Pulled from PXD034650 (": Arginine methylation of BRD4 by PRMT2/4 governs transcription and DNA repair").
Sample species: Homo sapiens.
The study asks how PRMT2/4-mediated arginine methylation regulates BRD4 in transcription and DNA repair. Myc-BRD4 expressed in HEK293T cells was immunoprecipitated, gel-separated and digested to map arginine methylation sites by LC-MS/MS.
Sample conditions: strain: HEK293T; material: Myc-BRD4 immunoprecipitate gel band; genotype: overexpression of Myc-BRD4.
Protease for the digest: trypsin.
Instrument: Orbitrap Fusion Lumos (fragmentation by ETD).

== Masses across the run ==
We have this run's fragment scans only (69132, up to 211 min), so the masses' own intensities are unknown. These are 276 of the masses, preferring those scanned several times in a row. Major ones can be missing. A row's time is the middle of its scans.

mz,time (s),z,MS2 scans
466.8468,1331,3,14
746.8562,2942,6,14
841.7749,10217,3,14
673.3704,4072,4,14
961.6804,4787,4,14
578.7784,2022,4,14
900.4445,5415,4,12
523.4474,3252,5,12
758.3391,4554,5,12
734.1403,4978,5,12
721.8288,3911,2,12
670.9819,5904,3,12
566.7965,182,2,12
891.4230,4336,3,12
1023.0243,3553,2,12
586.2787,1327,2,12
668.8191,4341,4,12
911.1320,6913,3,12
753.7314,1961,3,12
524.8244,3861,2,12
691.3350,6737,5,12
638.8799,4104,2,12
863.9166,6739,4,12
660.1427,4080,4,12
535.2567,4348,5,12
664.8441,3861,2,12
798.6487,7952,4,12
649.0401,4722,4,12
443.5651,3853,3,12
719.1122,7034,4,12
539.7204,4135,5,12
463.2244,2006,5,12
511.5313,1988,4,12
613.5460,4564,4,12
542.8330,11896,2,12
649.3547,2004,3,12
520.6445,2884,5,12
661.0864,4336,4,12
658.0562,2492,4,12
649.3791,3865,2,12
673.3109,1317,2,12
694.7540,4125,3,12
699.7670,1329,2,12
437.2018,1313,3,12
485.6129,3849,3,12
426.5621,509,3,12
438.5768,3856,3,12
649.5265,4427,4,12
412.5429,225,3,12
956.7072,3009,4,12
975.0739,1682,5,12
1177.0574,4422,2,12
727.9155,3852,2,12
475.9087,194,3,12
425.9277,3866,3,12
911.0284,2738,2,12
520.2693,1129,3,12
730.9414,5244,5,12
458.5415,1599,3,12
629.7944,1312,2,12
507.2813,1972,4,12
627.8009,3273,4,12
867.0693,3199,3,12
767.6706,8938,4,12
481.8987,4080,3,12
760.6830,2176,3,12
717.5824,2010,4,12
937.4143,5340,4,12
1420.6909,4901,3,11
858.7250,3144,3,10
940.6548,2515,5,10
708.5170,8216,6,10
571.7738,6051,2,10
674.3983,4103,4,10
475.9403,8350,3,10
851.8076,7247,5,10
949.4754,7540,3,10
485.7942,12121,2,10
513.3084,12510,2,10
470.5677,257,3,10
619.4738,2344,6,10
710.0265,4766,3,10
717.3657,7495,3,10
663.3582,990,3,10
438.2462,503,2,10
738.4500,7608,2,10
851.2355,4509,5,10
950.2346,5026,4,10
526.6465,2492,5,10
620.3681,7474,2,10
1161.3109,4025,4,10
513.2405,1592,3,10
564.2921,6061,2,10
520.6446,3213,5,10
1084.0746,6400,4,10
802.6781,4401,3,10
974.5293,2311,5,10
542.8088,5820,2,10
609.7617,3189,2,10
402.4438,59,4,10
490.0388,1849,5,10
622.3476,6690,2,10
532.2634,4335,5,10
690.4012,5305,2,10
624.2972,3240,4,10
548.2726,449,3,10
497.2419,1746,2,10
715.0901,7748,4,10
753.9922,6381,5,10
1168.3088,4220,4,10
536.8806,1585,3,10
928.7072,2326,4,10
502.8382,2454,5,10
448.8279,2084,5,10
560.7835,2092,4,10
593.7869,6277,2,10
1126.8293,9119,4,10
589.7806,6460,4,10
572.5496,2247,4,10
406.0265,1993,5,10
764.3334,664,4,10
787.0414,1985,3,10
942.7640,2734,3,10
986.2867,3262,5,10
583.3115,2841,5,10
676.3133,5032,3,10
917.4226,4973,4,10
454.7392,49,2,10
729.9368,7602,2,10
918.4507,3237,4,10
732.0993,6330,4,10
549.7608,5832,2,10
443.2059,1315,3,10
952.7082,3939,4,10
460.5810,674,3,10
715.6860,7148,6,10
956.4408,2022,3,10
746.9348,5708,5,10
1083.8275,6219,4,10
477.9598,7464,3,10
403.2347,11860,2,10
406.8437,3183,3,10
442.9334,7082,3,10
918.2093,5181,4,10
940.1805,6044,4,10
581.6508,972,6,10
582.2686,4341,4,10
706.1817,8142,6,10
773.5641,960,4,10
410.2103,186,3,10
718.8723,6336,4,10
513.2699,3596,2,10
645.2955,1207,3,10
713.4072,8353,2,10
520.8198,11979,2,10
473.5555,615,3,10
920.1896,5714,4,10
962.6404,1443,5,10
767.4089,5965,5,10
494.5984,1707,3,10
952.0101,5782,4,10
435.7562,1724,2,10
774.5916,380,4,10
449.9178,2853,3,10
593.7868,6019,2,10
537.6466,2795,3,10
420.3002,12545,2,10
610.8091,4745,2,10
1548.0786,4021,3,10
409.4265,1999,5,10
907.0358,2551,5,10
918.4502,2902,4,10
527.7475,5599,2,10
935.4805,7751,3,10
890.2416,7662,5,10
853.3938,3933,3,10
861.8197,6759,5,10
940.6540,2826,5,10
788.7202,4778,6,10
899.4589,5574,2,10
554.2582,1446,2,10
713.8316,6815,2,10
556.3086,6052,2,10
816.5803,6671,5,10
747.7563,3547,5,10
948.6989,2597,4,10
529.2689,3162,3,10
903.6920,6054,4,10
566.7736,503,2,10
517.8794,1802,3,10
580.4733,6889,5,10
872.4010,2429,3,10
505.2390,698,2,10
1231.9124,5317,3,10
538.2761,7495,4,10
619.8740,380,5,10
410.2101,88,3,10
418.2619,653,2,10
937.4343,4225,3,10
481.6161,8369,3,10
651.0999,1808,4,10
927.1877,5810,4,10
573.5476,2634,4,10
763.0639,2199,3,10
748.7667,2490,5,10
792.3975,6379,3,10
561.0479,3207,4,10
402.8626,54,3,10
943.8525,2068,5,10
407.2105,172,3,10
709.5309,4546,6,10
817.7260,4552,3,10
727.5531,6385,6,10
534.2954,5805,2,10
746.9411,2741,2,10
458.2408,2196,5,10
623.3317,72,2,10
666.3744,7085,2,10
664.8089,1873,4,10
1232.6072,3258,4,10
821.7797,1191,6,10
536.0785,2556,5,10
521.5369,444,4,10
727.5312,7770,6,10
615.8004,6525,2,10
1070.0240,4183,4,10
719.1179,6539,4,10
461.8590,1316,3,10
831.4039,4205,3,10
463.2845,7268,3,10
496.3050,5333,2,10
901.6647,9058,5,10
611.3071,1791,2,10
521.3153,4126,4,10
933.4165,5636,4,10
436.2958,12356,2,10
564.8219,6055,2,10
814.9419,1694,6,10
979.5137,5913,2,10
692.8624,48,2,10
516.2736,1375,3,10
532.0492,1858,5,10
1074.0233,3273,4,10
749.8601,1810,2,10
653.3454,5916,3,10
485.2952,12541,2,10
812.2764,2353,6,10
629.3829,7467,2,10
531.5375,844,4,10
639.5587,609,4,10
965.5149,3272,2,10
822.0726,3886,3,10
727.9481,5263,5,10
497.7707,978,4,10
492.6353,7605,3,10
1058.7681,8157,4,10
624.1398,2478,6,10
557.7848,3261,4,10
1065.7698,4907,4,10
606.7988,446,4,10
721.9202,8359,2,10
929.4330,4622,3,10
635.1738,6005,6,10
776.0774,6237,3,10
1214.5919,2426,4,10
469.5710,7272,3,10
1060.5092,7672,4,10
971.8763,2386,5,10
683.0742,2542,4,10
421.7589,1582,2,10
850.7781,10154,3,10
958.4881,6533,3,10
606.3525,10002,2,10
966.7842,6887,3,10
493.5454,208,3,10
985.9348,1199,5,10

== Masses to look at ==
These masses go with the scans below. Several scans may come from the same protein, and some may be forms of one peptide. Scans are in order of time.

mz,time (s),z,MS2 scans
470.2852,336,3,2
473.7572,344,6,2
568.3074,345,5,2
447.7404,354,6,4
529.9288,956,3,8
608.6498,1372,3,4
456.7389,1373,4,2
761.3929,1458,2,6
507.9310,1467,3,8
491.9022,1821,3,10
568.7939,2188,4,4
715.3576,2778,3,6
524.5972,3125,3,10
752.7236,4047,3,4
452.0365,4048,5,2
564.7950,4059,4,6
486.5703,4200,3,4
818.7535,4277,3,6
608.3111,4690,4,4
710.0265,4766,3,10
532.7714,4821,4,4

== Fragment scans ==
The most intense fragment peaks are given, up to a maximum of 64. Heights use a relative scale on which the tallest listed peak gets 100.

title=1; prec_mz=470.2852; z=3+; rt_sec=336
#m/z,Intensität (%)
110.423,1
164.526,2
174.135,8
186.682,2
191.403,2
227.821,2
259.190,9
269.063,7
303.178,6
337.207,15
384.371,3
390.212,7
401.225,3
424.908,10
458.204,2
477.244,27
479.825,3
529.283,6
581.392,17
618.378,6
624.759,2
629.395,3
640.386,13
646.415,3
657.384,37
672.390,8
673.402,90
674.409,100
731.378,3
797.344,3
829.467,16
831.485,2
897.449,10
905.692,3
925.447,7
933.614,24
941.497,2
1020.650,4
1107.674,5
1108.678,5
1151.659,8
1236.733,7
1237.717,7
Top hit: RESSRPVKPPKK [99%]
Ion assignments: 174.135 [c1]; 259.190 [z2]; 303.178 [c2]; 390.212 [c3]; 477.244 [c4]; 581.392 [z5]; 640.386 [c11++]; 829.467 [c7]; 933.614 [z8]; 1020.650 [z9]; 1107.674 [z10]; 1108.678 [z10 13C]; 1151.659 [c10]; 1236.733 [z11]

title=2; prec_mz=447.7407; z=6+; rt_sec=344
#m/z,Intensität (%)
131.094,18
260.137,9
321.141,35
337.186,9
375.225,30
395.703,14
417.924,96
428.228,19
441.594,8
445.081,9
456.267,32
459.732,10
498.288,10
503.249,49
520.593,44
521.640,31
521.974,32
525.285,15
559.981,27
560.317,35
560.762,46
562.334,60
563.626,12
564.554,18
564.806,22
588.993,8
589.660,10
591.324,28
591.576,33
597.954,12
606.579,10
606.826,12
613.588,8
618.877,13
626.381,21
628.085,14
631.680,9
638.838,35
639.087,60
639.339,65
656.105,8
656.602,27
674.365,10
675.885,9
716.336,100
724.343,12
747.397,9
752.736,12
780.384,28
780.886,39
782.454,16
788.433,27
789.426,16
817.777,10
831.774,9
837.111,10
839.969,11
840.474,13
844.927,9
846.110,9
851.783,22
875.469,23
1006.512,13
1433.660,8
Top hit: ESSRPVKPPKKDVPDSQQHPAPEK [99%]
Ion assignments: 131.094 [z1]; 260.137 [z2]; 321.141 [c3]; 337.186 [c6++]; 375.225 [c10+++]; 395.703 [z7++]; 417.924 [c11+++]; 428.228 [z4]; 456.267 [c12+++]; 459.732 [z8++]; 498.288 [c9++]; 503.249 [z9++]; 520.593 [z14+++]; 521.640 [c14+++]; 521.974 [c14+++ 13C]; 525.285 [z5]; 559.981 [c15+++]; 560.317 [c15+++ 13C]; 560.762 [z10++]; 562.334 [c10++]; 588.993 [c16+++]; 626.381 [c11++]; 631.680 [c17+++]; 674.365 [c18+++]; 716.336 [z13++]; 780.384 [z14++]; 780.886 [z14++ 13C]

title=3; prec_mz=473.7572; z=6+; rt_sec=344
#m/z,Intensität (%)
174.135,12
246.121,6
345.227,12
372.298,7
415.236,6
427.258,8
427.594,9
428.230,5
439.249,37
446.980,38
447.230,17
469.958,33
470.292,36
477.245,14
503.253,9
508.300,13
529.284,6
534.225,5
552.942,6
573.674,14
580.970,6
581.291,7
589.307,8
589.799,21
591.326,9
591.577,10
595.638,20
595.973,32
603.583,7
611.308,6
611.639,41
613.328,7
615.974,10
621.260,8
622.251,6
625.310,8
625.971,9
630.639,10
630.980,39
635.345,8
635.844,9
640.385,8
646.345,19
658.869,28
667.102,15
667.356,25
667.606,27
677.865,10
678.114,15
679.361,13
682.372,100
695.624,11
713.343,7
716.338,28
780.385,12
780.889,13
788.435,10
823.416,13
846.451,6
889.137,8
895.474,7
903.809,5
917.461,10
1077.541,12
Against scan 2, the neutral mass is about 156.10 Da heavier. Recurring here: that scan's z4, z9++, z13++ and z14++. Shifted by that mass, divided by the ion's charge: scan 2's c3 to 477.245 (c4 here), c6++ to 415.236 (c7++ here), c10++ to 640.385 (c11++ here), c10+++ to 427.258 (c11+++ here), c11+++ to 469.958 (c12+++ here).
Top hit: RESSRPVKPPKKDVPDSQQHPAPEK [90%]
Ion assignments: 174.135 [c1]; 415.236 [c7++]; 427.258 [c11+++]; 427.594 [c11+++ 13C]; 428.230 [z4]; 469.958 [c12+++]; 470.292 [c12+++ 13C]; 477.245 [c4]; 503.253 [z9++]; 508.300 [c13+++]; 573.674 [c15+++]; 595.638 [z16+++]; 595.973 [z16+++ 13C]; 640.385 [c11++]; 716.338 [z13++]; 780.385 [z14++]; 780.889 [z14++ 13C]; 889.137 [z24+++]

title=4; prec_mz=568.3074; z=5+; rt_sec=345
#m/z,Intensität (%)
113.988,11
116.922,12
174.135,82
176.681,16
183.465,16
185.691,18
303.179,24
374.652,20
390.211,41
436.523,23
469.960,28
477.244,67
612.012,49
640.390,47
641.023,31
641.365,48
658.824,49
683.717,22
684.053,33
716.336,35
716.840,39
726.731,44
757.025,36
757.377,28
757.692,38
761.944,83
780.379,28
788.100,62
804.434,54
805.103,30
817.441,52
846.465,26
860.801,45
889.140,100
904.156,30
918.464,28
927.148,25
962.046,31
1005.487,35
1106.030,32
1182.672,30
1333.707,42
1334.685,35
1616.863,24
The same neutral mass as scan 3, in a different charge state and at about the same time. The peaks in common include that scan's c1, c4, c11++, c12+++, z13++, z14++ and z24+++.
Top hit: RESSRPVKPPKKDVPDSQQHPAPEK [90%]
Ion assignments: 174.135 [c1]; 303.179 [c2]; 390.211 [c3]; 469.960 [c12+++]; 477.244 [c4]; 612.012 [c16+++]; 640.390 [c11++]; 641.023 [c17+++]; 658.824 [z12++]; 683.717 [c18+++]; 684.053 [c18+++ 13C]; 716.336 [z13++]; 716.840 [z13++ 13C]; 761.944 [c13++]; 780.379 [z14++]; 788.100 [z21+++]; 804.434 [c21+++]; 889.140 [z24+++]; 918.464 [z8]; 1005.487 [z9]

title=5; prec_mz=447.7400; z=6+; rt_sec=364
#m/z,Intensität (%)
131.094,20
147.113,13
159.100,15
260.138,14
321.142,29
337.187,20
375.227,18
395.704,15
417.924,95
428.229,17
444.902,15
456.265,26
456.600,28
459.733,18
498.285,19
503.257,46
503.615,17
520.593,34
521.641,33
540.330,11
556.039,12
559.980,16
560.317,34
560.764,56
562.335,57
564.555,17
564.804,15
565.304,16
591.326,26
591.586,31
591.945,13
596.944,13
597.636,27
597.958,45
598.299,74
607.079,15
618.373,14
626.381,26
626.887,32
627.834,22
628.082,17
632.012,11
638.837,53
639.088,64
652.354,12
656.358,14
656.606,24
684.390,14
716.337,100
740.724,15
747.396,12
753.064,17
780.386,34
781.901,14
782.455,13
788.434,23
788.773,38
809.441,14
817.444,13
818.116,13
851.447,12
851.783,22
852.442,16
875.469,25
The same precursor as scan 2 and at about the same time. Shared peaks include that scan's z2, z4, z7++, z8++, z10++, z13++, z14++ and z14+++.
Top hit: ESSRPVKPPKKDVPDSQQHPAPEK [95%]
Ion assignments: 131.094 [z1]; 147.113 [y1]; 260.138 [z2]; 321.142 [c3]; 337.187 [c6++]; 375.227 [c10+++]; 395.704 [z7++]; 417.924 [c11+++]; 428.229 [z4]; 456.265 [c12+++]; 456.600 [c12+++ 13C]; 459.733 [z8++]; 498.285 [c9++]; 520.593 [z14+++]; 521.641 [c14+++]; 559.980 [c15+++]; 560.764 [z10++]; 562.335 [c10++]; 626.381 [c11++]; 626.887 [c11++ 13C]; 716.337 [z13++]; 780.386 [z14++]; 851.447 [c23+++]; 851.783 [c23+++ 13C]

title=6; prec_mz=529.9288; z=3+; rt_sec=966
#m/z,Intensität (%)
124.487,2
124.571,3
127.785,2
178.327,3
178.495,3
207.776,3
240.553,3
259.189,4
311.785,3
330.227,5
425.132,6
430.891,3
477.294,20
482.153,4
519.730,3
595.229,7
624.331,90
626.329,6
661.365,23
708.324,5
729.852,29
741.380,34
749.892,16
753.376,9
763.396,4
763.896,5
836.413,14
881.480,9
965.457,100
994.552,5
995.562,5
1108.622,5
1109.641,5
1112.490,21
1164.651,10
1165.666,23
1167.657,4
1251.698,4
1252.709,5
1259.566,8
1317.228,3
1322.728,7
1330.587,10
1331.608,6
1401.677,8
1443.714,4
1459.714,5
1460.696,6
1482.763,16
Top hit: C[+57.0215]C[+57.0215]SGILKEM[+15.9949]FAKK [99%]
Ion assignments: 259.189 [z2]; 330.227 [z3]; 425.132 [c3]; 477.294 [z4]; 482.153 [c4]; 595.229 [c5]; 624.331 [z5]; 708.324 [c6]; 729.852 [c12++]; 753.376 [z6]; 836.413 [c7]; 881.480 [z7]; 965.457 [c8]; 994.552 [z8]; 995.562 [z8+H]; 1112.490 [c9]; 1164.651 [z10]; 1165.666 [z10+H]; 1251.698 [z11]; 1252.709 [z11 13C]; 1259.566 [c10]; 1330.587 [c11]

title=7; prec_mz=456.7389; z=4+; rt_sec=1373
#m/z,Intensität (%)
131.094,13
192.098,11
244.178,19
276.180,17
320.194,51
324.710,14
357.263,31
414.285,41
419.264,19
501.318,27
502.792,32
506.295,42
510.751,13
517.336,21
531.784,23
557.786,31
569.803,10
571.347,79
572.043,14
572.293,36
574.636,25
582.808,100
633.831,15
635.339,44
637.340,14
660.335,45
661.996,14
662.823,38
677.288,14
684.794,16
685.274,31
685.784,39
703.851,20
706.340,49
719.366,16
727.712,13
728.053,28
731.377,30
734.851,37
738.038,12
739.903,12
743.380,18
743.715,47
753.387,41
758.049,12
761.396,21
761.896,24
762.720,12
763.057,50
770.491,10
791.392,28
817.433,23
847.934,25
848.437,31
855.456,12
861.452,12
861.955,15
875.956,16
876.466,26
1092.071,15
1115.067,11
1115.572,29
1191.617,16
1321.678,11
Top hit: SSKVSEQLKC[+57.0215]C[+57.0215]SGILK [99%]
Ion assignments: 131.094 [z1]; 192.098 [c2]; 244.178 [z2]; 320.194 [c3]; 357.263 [z3]; 414.285 [z4]; 419.264 [c4]; 501.318 [z5]; 502.792 [c9++]; 506.295 [c5]; 517.336 [y5]; 531.784 [z9++]; 582.808 [c10++]; 635.339 [c6]; 660.335 [z11++]; 662.823 [c11++]; 703.851 [z12++]; 706.340 [c12++]; 734.851 [c13++]; 753.387 [z13++]; 791.392 [c14++]; 817.433 [z14++]; 847.934 [c15++]; 848.437 [c15++ 13C]

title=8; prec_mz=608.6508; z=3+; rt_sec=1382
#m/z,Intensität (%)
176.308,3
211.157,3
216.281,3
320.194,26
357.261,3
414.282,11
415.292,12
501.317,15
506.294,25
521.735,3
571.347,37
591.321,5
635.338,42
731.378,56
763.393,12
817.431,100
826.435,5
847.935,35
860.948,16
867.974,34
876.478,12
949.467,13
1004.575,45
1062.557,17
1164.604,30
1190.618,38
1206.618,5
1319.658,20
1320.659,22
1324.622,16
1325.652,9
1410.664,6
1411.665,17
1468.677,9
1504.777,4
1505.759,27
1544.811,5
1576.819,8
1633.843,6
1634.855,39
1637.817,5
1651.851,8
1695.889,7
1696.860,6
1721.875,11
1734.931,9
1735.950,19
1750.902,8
The same neutral mass as scan 7, in a different charge state and at about the same time. The peaks in common include that scan's c3, c5, c6, c15++, z3, z4, z5 and z14++.
Top hit: SSKVSEQLKC[+57.0215]C[+57.0215]SGILK [99%]
Ion assignments: 320.194 [c3]; 357.261 [z3]; 414.282 [z4]; 415.292 [z4+H]; 501.317 [z5]; 506.294 [c5]; 635.338 [c6]; 763.393 [c7]; 817.431 [z14++]; 847.935 [c15++]; 860.948 [z15++]; 876.478 [c8]; 949.467 [z8]; 1004.575 [c9]; 1062.557 [z9]; 1164.604 [c10]; 1190.618 [z10]; 1319.658 [z11]; 1320.659 [z11+H]; 1324.622 [c11]; 1410.664 [c12-H]; 1411.665 [c12]; 1468.677 [c13]; 1505.759 [z13]; 1633.843 [z14]; 1634.855 [z14+H]

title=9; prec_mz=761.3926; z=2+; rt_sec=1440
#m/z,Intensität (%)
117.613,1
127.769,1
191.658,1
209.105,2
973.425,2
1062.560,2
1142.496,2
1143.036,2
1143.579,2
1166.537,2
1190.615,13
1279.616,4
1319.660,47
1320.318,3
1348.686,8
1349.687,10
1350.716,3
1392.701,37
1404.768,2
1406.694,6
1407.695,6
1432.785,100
Relative to scan 8, this peptide measures about 302.16 Da lighter. The peaks in common include that scan's z9, z10 and z11. Shifted by that mass: scan 8's c13 to 1166.537 (c10 here).
Top hit: VSEQLKC[+57.0215]C[+57.0215]SGILK [99%]
Ion assignments: 1062.560 [z9]; 1166.537 [c10]; 1190.615 [z10]; 1279.616 [c11]; 1319.660 [z11]; 1392.701 [c12]; 1406.694 [z12]; 1407.695 [z12+H]

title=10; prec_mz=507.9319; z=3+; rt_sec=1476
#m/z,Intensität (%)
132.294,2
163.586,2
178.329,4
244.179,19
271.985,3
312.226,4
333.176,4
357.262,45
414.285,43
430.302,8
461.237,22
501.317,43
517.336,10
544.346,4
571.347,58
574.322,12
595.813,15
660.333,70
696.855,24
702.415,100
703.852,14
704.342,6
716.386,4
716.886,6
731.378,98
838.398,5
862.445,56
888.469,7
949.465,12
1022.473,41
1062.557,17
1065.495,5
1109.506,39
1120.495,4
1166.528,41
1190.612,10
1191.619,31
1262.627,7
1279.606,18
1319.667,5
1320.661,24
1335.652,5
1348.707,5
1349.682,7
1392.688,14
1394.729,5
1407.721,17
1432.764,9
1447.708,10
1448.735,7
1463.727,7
The same neutral mass as scan 9, in a different charge state. Recurring here: scan 9's c10, c11, c12, z9, z10 and z11.
Top hit: VSEQLKC[+57.0215]C[+57.0215]SGILK [99%]
Ion assignments: 244.179 [z2]; 333.176 [c3]; 357.262 [z3]; 414.285 [z4]; 430.302 [y4]; 461.237 [c4]; 501.317 [z5]; 517.336 [y5]; 574.322 [c5]; 595.813 [z10++]; 660.333 [z11++]; 696.855 [c12++]; 702.415 [c6]; 703.852 [z12++]; 862.445 [c7]; 949.465 [z8]; 1022.473 [c8]; 1062.557 [z9]; 1109.506 [c9]; 1166.528 [c10]; 1190.612 [z10]; 1191.619 [z10+H]; 1279.606 [c11]; 1319.667 [z11]; 1320.661 [z11+H]; 1392.688 [c12]

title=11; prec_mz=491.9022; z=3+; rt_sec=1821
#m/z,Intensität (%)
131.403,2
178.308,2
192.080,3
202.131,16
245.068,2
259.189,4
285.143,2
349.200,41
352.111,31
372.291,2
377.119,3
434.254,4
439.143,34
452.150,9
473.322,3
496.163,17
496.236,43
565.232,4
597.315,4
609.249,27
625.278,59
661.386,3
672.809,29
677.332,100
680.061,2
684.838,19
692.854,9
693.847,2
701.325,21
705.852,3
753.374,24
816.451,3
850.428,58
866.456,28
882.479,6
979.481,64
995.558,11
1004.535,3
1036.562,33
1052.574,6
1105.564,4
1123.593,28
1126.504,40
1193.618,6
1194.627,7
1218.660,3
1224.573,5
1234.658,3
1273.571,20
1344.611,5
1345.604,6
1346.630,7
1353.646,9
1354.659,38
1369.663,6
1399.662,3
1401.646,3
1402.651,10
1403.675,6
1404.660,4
Top hit: C[+57.0215]C[+57.0215]SGILK[+14.0157]EM[+15.9949]FAK [90%]
Ion assignments: 202.131 [z2]; 349.200 [z3]; 496.236 [z4]; 625.278 [z5]; 672.809 [c11++]; 850.428 [c7]; 1126.504 [c9]; 1273.571 [c10]; 1344.611 [c11]; 1345.604 [c11 13C]

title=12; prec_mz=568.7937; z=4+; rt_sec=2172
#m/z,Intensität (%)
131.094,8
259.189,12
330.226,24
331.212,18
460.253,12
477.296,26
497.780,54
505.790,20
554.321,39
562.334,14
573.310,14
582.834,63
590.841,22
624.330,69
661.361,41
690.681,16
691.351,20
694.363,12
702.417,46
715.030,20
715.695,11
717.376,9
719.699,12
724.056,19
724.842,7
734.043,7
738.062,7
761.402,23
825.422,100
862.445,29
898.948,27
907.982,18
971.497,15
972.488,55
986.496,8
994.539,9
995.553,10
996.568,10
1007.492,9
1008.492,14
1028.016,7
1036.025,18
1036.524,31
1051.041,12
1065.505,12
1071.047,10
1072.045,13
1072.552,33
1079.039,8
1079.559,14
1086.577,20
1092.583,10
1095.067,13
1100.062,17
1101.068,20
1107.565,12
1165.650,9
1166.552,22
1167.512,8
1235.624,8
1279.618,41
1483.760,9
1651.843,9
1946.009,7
Relative to scan 6, this peptide measures about 684.38 Da heavier. The peaks in common include that scan's z2, z3, z4, z5 and z8. Shifted by that mass, divided by the ion's charge: scan 6's c5 to 1279.618 (c11 here), c12++ to 1072.045 (c18++ here).
Top hit: VSEQLKC[+57.0215]C[+57.0215]SGILKEM[+15.9949]FAKK [98%]
Ion assignments: 131.094 [z1]; 259.189 [z2]; 330.226 [z3]; 477.296 [z4]; 497.780 [z8++]; 554.321 [z9++]; 573.310 [c5-H]; 582.834 [z10++]; 624.330 [z5]; 690.681 [z17+++]; 702.417 [c6]; 715.030 [c18+++]; 719.699 [z18+++]; 825.422 [c14++]; 862.445 [c7]; 898.948 [c15++]; 972.488 [c16++]; 994.539 [z8]; 1072.045 [c18++]; 1079.039 [z18++]; 1279.618 [c11]

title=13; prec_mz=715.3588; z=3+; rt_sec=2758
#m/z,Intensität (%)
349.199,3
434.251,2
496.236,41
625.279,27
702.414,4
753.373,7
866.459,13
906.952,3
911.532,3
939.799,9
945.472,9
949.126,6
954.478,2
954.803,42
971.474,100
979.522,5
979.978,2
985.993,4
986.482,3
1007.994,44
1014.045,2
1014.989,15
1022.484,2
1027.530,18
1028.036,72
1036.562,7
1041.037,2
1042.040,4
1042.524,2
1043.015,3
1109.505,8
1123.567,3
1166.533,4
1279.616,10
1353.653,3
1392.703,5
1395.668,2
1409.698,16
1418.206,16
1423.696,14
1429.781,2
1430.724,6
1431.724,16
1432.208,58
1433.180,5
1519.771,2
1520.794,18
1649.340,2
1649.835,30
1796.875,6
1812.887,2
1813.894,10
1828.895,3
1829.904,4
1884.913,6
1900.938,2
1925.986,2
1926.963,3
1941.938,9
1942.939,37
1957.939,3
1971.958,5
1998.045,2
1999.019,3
Relative to scan 12, this peptide measures about 128.09 Da lighter. Recurring here: that scan's c6 and c11. Moved by the same mass, divided by the ion's charge: that scan's c18++ to 1007.994 (c17++ here), z4 to 349.199 (z3 here), z5 to 496.236 (z4 here), z8 to 866.459 (z7 here), z18++ to 1014.989 (z17++ here).
Top hit: VSEQLKC[+57.0215]C[+57.0215]SGILKEM[+15.9949]FAK [99%]
Ion assignments: 349.199 [z3]; 496.236 [z4]; 625.279 [z5]; 702.414 [c6]; 753.373 [z6]; 866.459 [z7]; 906.952 [z15++]; 971.474 [z16++]; 1007.994 [c17++]; 1014.989 [z17++]; 1022.484 [c8]; 1036.562 [z9]; 1109.505 [c9]; 1166.533 [c10]; 1279.616 [c11]; 1392.703 [c12]; 1520.794 [c13]; 1649.835 [c14]; 1796.875 [c15]; 1812.887 [z15]; 1813.894 [z15+H]; 1941.938 [z16]; 1942.939 [z16+H]

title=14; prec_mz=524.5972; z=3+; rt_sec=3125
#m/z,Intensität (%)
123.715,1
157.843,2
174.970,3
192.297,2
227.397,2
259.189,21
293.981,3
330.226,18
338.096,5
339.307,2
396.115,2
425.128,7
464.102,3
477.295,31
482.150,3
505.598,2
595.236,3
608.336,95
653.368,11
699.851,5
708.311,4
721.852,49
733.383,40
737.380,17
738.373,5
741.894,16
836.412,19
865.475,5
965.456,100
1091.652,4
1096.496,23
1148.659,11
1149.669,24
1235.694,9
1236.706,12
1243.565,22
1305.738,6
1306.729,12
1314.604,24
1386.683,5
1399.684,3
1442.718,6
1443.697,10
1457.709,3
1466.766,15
Relative to scan 6, this peptide measures about 15.99 Da lighter. Recurring here: scan 6's c3, c4, c5, c7, c8, z2, z3 and z4. Shifted by that mass, divided by the ion's charge: that scan's c9 to 1096.496, c10 to 1243.565, c11 to 1314.604, c12++ to 721.852, z5 to 608.336.
Top hit: C[+57.0215]C[+57.0215]SGILKEMFAKK [99%]
Ion assignments: 259.189 [z2]; 330.226 [z3]; 338.096 [c2]; 425.128 [c3]; 477.295 [z4]; 482.150 [c4]; 595.236 [c5]; 608.336 [z5]; 721.852 [c12++]; 737.380 [z6]; 836.412 [c7]; 865.475 [z7]; 965.456 [c8]; 1091.652 [z9]; 1096.496 [c9]; 1148.659 [z10]; 1149.669 [z10+H]; 1235.694 [z11]; 1236.706 [z11+H]; 1243.565 [c10]; 1314.604 [c11]

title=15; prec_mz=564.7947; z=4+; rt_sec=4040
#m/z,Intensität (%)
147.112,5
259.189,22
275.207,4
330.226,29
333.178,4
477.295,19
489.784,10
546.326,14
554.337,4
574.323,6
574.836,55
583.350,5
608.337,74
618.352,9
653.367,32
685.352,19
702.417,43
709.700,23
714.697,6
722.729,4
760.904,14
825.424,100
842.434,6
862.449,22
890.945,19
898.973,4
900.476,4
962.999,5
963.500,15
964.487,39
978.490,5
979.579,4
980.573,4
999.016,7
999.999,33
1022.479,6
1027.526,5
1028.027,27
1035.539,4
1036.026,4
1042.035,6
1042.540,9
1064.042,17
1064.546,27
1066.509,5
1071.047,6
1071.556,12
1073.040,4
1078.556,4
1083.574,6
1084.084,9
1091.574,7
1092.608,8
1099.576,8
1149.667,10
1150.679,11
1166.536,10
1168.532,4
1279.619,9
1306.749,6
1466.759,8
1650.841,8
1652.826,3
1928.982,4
Compared with scan 12, the neutral mass is about 16.00 Da lighter. Recurring here: that scan's c6, c7, c11, c14++, z2, z3 and z4. Shifted by that mass, divided by the ion's charge: that scan's c15++ to 890.945, c16++ to 964.487, c18++ to 1064.042, c18+++ to 709.700, z5 to 608.337.
Top hit: VSEQLKC[+57.0215]C[+57.0215]SGILKEMFAKK [99%]
Ion assignments: 147.112 [y1]; 259.189 [z2]; 275.207 [y2]; 330.226 [z3]; 333.178 [c3]; 477.295 [z4]; 489.784 [z8++]; 546.326 [z9++]; 574.323 [c5]; 574.836 [z10++]; 608.337 [z5]; 618.352 [z11++]; 685.352 [z17+++]; 702.417 [c6]; 709.700 [c18+++]; 760.904 [c13++]; 825.424 [c14++]; 842.434 [z14++]; 862.449 [c7]; 890.945 [c15++]; 898.973 [z15++]; 962.999 [z16++]; 964.487 [c16++]; 999.999 [c17++]; 1022.479 [c8]; 1027.526 [z17++]; 1064.042 [c18++]; 1064.546 [c18++ 13C]; 1071.047 [z18++]; 1071.556 [z18++ 13C]; 1149.667 [z10+H]; 1150.679 [z10+H 13C]; 1166.536 [c10]; 1279.619 [c11]

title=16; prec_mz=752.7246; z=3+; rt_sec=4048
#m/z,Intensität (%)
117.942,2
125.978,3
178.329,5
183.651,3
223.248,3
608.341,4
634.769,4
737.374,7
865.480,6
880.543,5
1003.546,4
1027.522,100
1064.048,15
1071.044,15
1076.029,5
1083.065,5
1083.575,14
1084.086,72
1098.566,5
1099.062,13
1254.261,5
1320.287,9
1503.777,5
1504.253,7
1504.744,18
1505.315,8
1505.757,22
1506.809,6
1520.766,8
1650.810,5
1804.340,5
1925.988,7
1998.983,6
The same neutral mass as scan 15, in a different charge state and at about the same time. Shared peaks include scan 15's c18++, z5, z17++ and z18++.
Top hit: VSEQLKC[+57.0215]C[+57.0215]SGILKEMFAKK [90%]
Ion assignments: 608.341 [z5]; 737.374 [z6]; 865.480 [z7]; 1027.522 [z17++]; 1064.048 [c18++]; 1071.044 [z18++]; 1520.766 [c13]; 1998.983 [c17]

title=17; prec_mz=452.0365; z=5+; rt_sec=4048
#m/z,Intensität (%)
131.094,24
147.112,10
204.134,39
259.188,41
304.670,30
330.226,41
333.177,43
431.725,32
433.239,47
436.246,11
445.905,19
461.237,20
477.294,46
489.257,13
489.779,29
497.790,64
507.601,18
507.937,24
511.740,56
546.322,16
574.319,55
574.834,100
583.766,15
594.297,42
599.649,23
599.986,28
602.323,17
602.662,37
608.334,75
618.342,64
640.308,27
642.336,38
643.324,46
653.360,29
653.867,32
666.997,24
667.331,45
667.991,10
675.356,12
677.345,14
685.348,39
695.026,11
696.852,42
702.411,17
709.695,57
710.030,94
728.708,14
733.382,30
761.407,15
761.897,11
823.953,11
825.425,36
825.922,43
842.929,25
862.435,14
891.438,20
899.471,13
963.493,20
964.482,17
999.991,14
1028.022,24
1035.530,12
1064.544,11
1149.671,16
The same neutral mass as scan 15, at another charge and at about the same time. The peaks in common include that scan's z2, z3, z4, z5, z8++, z9++, z10++ and z17+++.
Top hit: VSEQLKC[+57.0215]C[+57.0215]SGILKEMFAKK [99%]
Ion assignments: 131.094 [z1]; 147.112 [y1]; 204.134 [c2]; 259.188 [z2]; 304.670 [z5++]; 330.226 [z3]; 333.177 [c3]; 431.725 [c7++]; 433.239 [z7++]; 461.237 [c4]; 477.294 [z4]; 489.779 [z8++]; 507.601 [c13+++]; 507.937 [c13+++ 13C]; 511.740 [c8++]; 546.322 [z9++]; 574.319 [c5]; 574.834 [z10++]; 583.766 [c10++]; 594.297 [c15+++]; 599.649 [z15+++]; 599.986 [z15+++ 13C]; 608.334 [z5]; 640.308 [c11++]; 642.336 [z16+++]; 643.324 [c16+++]; 666.997 [c17+++]; 667.331 [c17+++ 13C]; 685.348 [z17+++]; 696.852 [c12++]; 702.411 [c6]; 709.695 [c18+++]; 710.030 [c18+++ 13C]; 825.425 [c14++]; 825.922 [c14++ 13C]; 862.435 [c7]; 964.482 [c16++]; 999.991 [c17++]; 1149.671 [z10+H]

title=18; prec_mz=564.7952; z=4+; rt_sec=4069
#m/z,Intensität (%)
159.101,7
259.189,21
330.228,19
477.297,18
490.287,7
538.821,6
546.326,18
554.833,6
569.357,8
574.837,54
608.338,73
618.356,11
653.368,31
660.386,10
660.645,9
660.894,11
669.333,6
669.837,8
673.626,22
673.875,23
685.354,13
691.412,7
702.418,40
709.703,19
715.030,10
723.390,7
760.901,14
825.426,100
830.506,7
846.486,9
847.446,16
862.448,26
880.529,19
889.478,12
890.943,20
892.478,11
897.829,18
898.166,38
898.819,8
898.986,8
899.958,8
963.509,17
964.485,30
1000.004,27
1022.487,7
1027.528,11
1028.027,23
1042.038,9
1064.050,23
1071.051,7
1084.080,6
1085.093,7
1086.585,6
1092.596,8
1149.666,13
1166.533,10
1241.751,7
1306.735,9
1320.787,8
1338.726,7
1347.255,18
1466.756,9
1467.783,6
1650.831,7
Same neutral mass as scan 16, at another charge and at about the same time. Shared peaks include scan 16's c18++, z5, z17++ and z18++.
Top hit: VSEQLKC[+57.0215]C[+57.0215]SGILKEMFAKK [99%]
Ion assignments: 259.189 [z2]; 330.228 [z3]; 477.297 [z4]; 546.326 [z9++]; 574.837 [z10++]; 608.338 [z5]; 618.356 [z11++]; 685.354 [z17+++]; 702.418 [c6]; 709.703 [c18+++]; 760.901 [c13++]; 825.426 [c14++]; 862.448 [c7]; 890.943 [c15++]; 898.986 [z15++]; 964.485 [c16++]; 1000.004 [c17++]; 1022.487 [c8]; 1027.528 [z17++]; 1028.027 [z17++ 13C]; 1064.050 [c18++]; 1071.051 [z18++]; 1166.533 [c10]

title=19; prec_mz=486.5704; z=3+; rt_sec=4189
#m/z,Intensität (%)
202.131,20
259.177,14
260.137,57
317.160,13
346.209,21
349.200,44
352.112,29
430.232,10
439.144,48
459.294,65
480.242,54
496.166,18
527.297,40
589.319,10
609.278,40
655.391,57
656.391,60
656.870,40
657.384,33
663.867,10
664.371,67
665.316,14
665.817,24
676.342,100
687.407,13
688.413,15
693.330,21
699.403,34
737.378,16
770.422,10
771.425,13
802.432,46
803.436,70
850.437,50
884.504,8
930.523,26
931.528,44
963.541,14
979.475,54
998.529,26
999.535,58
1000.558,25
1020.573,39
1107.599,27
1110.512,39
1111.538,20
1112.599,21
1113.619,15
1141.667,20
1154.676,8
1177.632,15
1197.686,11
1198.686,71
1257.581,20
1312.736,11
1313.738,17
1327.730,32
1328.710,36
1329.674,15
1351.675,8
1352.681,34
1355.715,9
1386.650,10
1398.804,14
Top hit: C[+57.0215]C[+57.0215]SGILK[+14.0157]EMFAK [30%]
Ion assignments: 202.131 [z2]; 349.200 [z3]; 480.242 [z4]; 609.278 [z5]; 850.437 [c7]; 979.475 [c8]; 1110.512 [c9]; 1257.581 [c10]

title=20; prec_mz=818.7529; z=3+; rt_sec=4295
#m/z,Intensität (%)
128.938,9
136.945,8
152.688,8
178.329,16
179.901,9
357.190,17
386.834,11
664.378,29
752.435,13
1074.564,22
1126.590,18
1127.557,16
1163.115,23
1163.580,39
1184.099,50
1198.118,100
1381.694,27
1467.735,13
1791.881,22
Top hit: ADTTTPTTIDPIHEPPSLPPEPK [60%]
Ion assignments: 357.190 [z3]; 664.378 [z6]; 1074.564 [z10]; 1126.590 [z21++]; 1184.099 [z22++]; 1381.694 [c13]; 1791.881 [c17]

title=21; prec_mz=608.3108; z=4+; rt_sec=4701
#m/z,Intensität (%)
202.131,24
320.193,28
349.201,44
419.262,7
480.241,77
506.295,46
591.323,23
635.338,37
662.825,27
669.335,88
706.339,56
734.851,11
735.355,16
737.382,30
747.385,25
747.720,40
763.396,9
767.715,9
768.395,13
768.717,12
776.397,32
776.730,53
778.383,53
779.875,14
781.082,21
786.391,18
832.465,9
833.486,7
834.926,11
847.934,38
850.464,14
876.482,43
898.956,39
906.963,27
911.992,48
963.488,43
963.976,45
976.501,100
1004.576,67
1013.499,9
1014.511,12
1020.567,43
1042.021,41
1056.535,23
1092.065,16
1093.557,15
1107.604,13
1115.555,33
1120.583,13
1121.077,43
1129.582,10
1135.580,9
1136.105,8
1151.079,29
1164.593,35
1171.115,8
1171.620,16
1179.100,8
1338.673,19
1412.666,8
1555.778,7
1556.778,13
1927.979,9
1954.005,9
Compared with scan 8, the neutral mass is about 606.28 Da heavier. Recurring here: that scan's c3, c5, c6, c7, c8, c9 and c15++. Moved by the same mass, divided by the ion's charge: scan 8's z4 to 1020.567 (z9 here), z5 to 1107.604 (z10 here), z14++ to 1120.583 (z19++ here).
Top hit: SSKVSEQLKC[+57.0215]C[+57.0215]SGILKEMFAK [99%]
Ion assignments: 202.131 [z2]; 320.193 [c3]; 349.201 [z3]; 419.262 [c4]; 480.241 [z4]; 506.295 [c5]; 635.338 [c6]; 662.825 [c11++]; 706.339 [c12++]; 734.851 [c13++]; 735.355 [c13++ 13C]; 737.382 [z6]; 747.385 [z19+++]; 747.720 [z19+++ 13C]; 763.396 [c7]; 767.715 [c20+++]; 776.397 [z20+++]; 776.730 [z20+++ 13C]; 778.383 [z13++]; 834.926 [z14++]; 847.934 [c15++]; 850.464 [z7]; 876.482 [c8]; 898.956 [z15++]; 976.501 [c17++]; 1004.576 [c9]; 1020.567 [z9]; 1042.021 [c18++]; 1056.535 [z18++]; 1107.604 [z10]; 1115.555 [c19++]; 1120.583 [z19++]; 1151.079 [c20++]

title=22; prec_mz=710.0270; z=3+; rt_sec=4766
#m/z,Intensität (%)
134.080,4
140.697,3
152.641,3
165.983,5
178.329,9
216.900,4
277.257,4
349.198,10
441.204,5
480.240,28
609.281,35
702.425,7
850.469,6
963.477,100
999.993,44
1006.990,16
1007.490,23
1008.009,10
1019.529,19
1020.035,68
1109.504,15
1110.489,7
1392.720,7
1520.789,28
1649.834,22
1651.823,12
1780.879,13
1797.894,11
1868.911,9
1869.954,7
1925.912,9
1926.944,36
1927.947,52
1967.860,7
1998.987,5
Against scan 13, the neutral mass is about 16.00 Da lighter. Shared peaks include scan 13's c6, c9, c12, c13, c14 and z3. Shifted by that mass, divided by the ion's charge: scan 13's c15 to 1780.879, c17++ to 999.993, z4 to 480.240, z5 to 609.281, z7 to 850.469.
Top hit: VSEQLKC[+57.0215]C[+57.0215]SGILKEMFAK [99%]
Ion assignments: 349.198 [z3]; 480.240 [z4]; 609.281 [z5]; 702.425 [c6]; 850.469 [z7]; 963.477 [z16++]; 999.993 [c17++]; 1006.990 [z17++]; 1007.490 [z17++ 13C]; 1109.504 [c9]; 1392.720 [c12]; 1520.789 [c13]; 1649.834 [c14]; 1780.879 [c15]; 1797.894 [z15+H]; 1925.912 [z16]; 1926.944 [z16+H]; 1927.947 [c16]; 1998.987 [c17]

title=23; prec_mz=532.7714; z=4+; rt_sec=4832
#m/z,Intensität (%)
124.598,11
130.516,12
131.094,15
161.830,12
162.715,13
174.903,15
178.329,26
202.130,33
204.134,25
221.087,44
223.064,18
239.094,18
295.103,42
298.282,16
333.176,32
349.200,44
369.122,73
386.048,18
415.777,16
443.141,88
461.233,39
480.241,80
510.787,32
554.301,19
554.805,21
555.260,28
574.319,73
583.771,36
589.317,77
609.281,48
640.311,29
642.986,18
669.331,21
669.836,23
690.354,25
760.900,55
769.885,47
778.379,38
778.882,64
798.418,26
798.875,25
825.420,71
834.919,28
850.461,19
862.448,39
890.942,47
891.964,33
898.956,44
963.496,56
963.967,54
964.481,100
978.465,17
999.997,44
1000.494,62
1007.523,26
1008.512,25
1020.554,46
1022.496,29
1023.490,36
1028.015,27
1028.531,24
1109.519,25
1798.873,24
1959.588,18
Same neutral mass as scan 22, in a different charge state. Shared peaks include scan 22's c9, c17++, z3, z4, z5 and z7.
Top hit: VSEQLKC[+57.0215]C[+57.0215]SGILKEMFAK [99%]
Ion assignments: 131.094 [z1]; 202.130 [z2]; 204.134 [c2]; 333.176 [c3]; 349.200 [z3]; 461.233 [c4]; 480.241 [z4]; 510.787 [z9++]; 554.301 [z10++]; 554.805 [z10++ 13C]; 555.260 [c9++]; 574.319 [c5]; 583.771 [c10++]; 609.281 [z5]; 640.311 [c11++]; 760.900 [c13++]; 778.379 [z13++]; 778.882 [z13++ 13C]; 825.420 [c14++]; 834.919 [z14++]; 850.461 [z7]; 862.448 [c7]; 890.942 [c15++]; 898.956 [z15++]; 964.481 [c16++]; 999.997 [c17++]; 1000.494 [c17++ 13C]; 1020.554 [z9]; 1109.519 [c9]

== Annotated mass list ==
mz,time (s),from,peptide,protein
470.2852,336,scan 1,RESSRPVKPPKK,BRD4
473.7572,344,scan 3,RESSRPVKPPKKDVPDSQQHPAPEK,BRD4
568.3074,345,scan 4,RESSRPVKPPKKDVPDSQQHPAPEK,BRD4
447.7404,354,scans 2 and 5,ESSRPVKPPKKDVPDSQQHPAPEK,BRD4
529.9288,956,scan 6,C[+57.0215]C[+57.0215]SGILKEM[+15.9949]FAKK,BRD4
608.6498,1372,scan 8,SSKVSEQLKC[+57.0215]C[+57.0215]SGILK,BRD4
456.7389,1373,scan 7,SSKVSEQLKC[+57.0215]C[+57.0215]SGILK,BRD4
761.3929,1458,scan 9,VSEQLKC[+57.0215]C[+57.0215]SGILK,BRD4
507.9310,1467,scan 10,VSEQLKC[+57.0215]C[+57.0215]SGILK,BRD4
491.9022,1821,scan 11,C[+57.0215]C[+57.0215]SGILK[+14.0157]EM[+15.9949]FAK,BRD4
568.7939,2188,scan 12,VSEQLKC[+57.0215]C[+57.0215]SGILKEM[+15.9949]FAKK,BRD4
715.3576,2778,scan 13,VSEQLKC[+57.0215]C[+57.0215]SGILKEM[+15.9949]FAK,BRD4
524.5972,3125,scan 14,C[+57.0215]C[+57.0215]SGILKEMFAKK,BRD4
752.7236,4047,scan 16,VSEQLKC[+57.0215]C[+57.0215]SGILKEMFAKK,BRD4
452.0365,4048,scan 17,VSEQLKC[+57.0215]C[+57.0215]SGILKEMFAKK,BRD4
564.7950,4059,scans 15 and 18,VSEQLKC[+57.0215]C[+57.0215]SGILKEMFAKK,BRD4
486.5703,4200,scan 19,C[+57.0215]C[+57.0215]SGILK[+14.0157]EMFAK (only a guess),"BRD4, if the peptide is right"
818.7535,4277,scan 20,ADTTTPTTIDPIHEPPSLPPEPK (uncertain),"BRD4, if the peptide is right"
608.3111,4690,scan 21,SSKVSEQLKC[+57.0215]C[+57.0215]SGILKEMFAK,BRD4
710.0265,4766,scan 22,VSEQLKC[+57.0215]C[+57.0215]SGILKEMFAK,BRD4
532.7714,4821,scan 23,VSEQLKC[+57.0215]C[+57.0215]SGILKEMFAK,BRD4

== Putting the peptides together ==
- Scans 1, 2, 3, 4, 5, 6, 7, 8, 9, 10, 11, 12, 13, 14, 15, 16, 17, 18, 21, 22 and 23: 10 peptides of Bromodomain-containing protein 4 (BRD4, O60885). These scans cover residues 322-368 of its 1362 residues. Scans 19 and 20 may belong here too.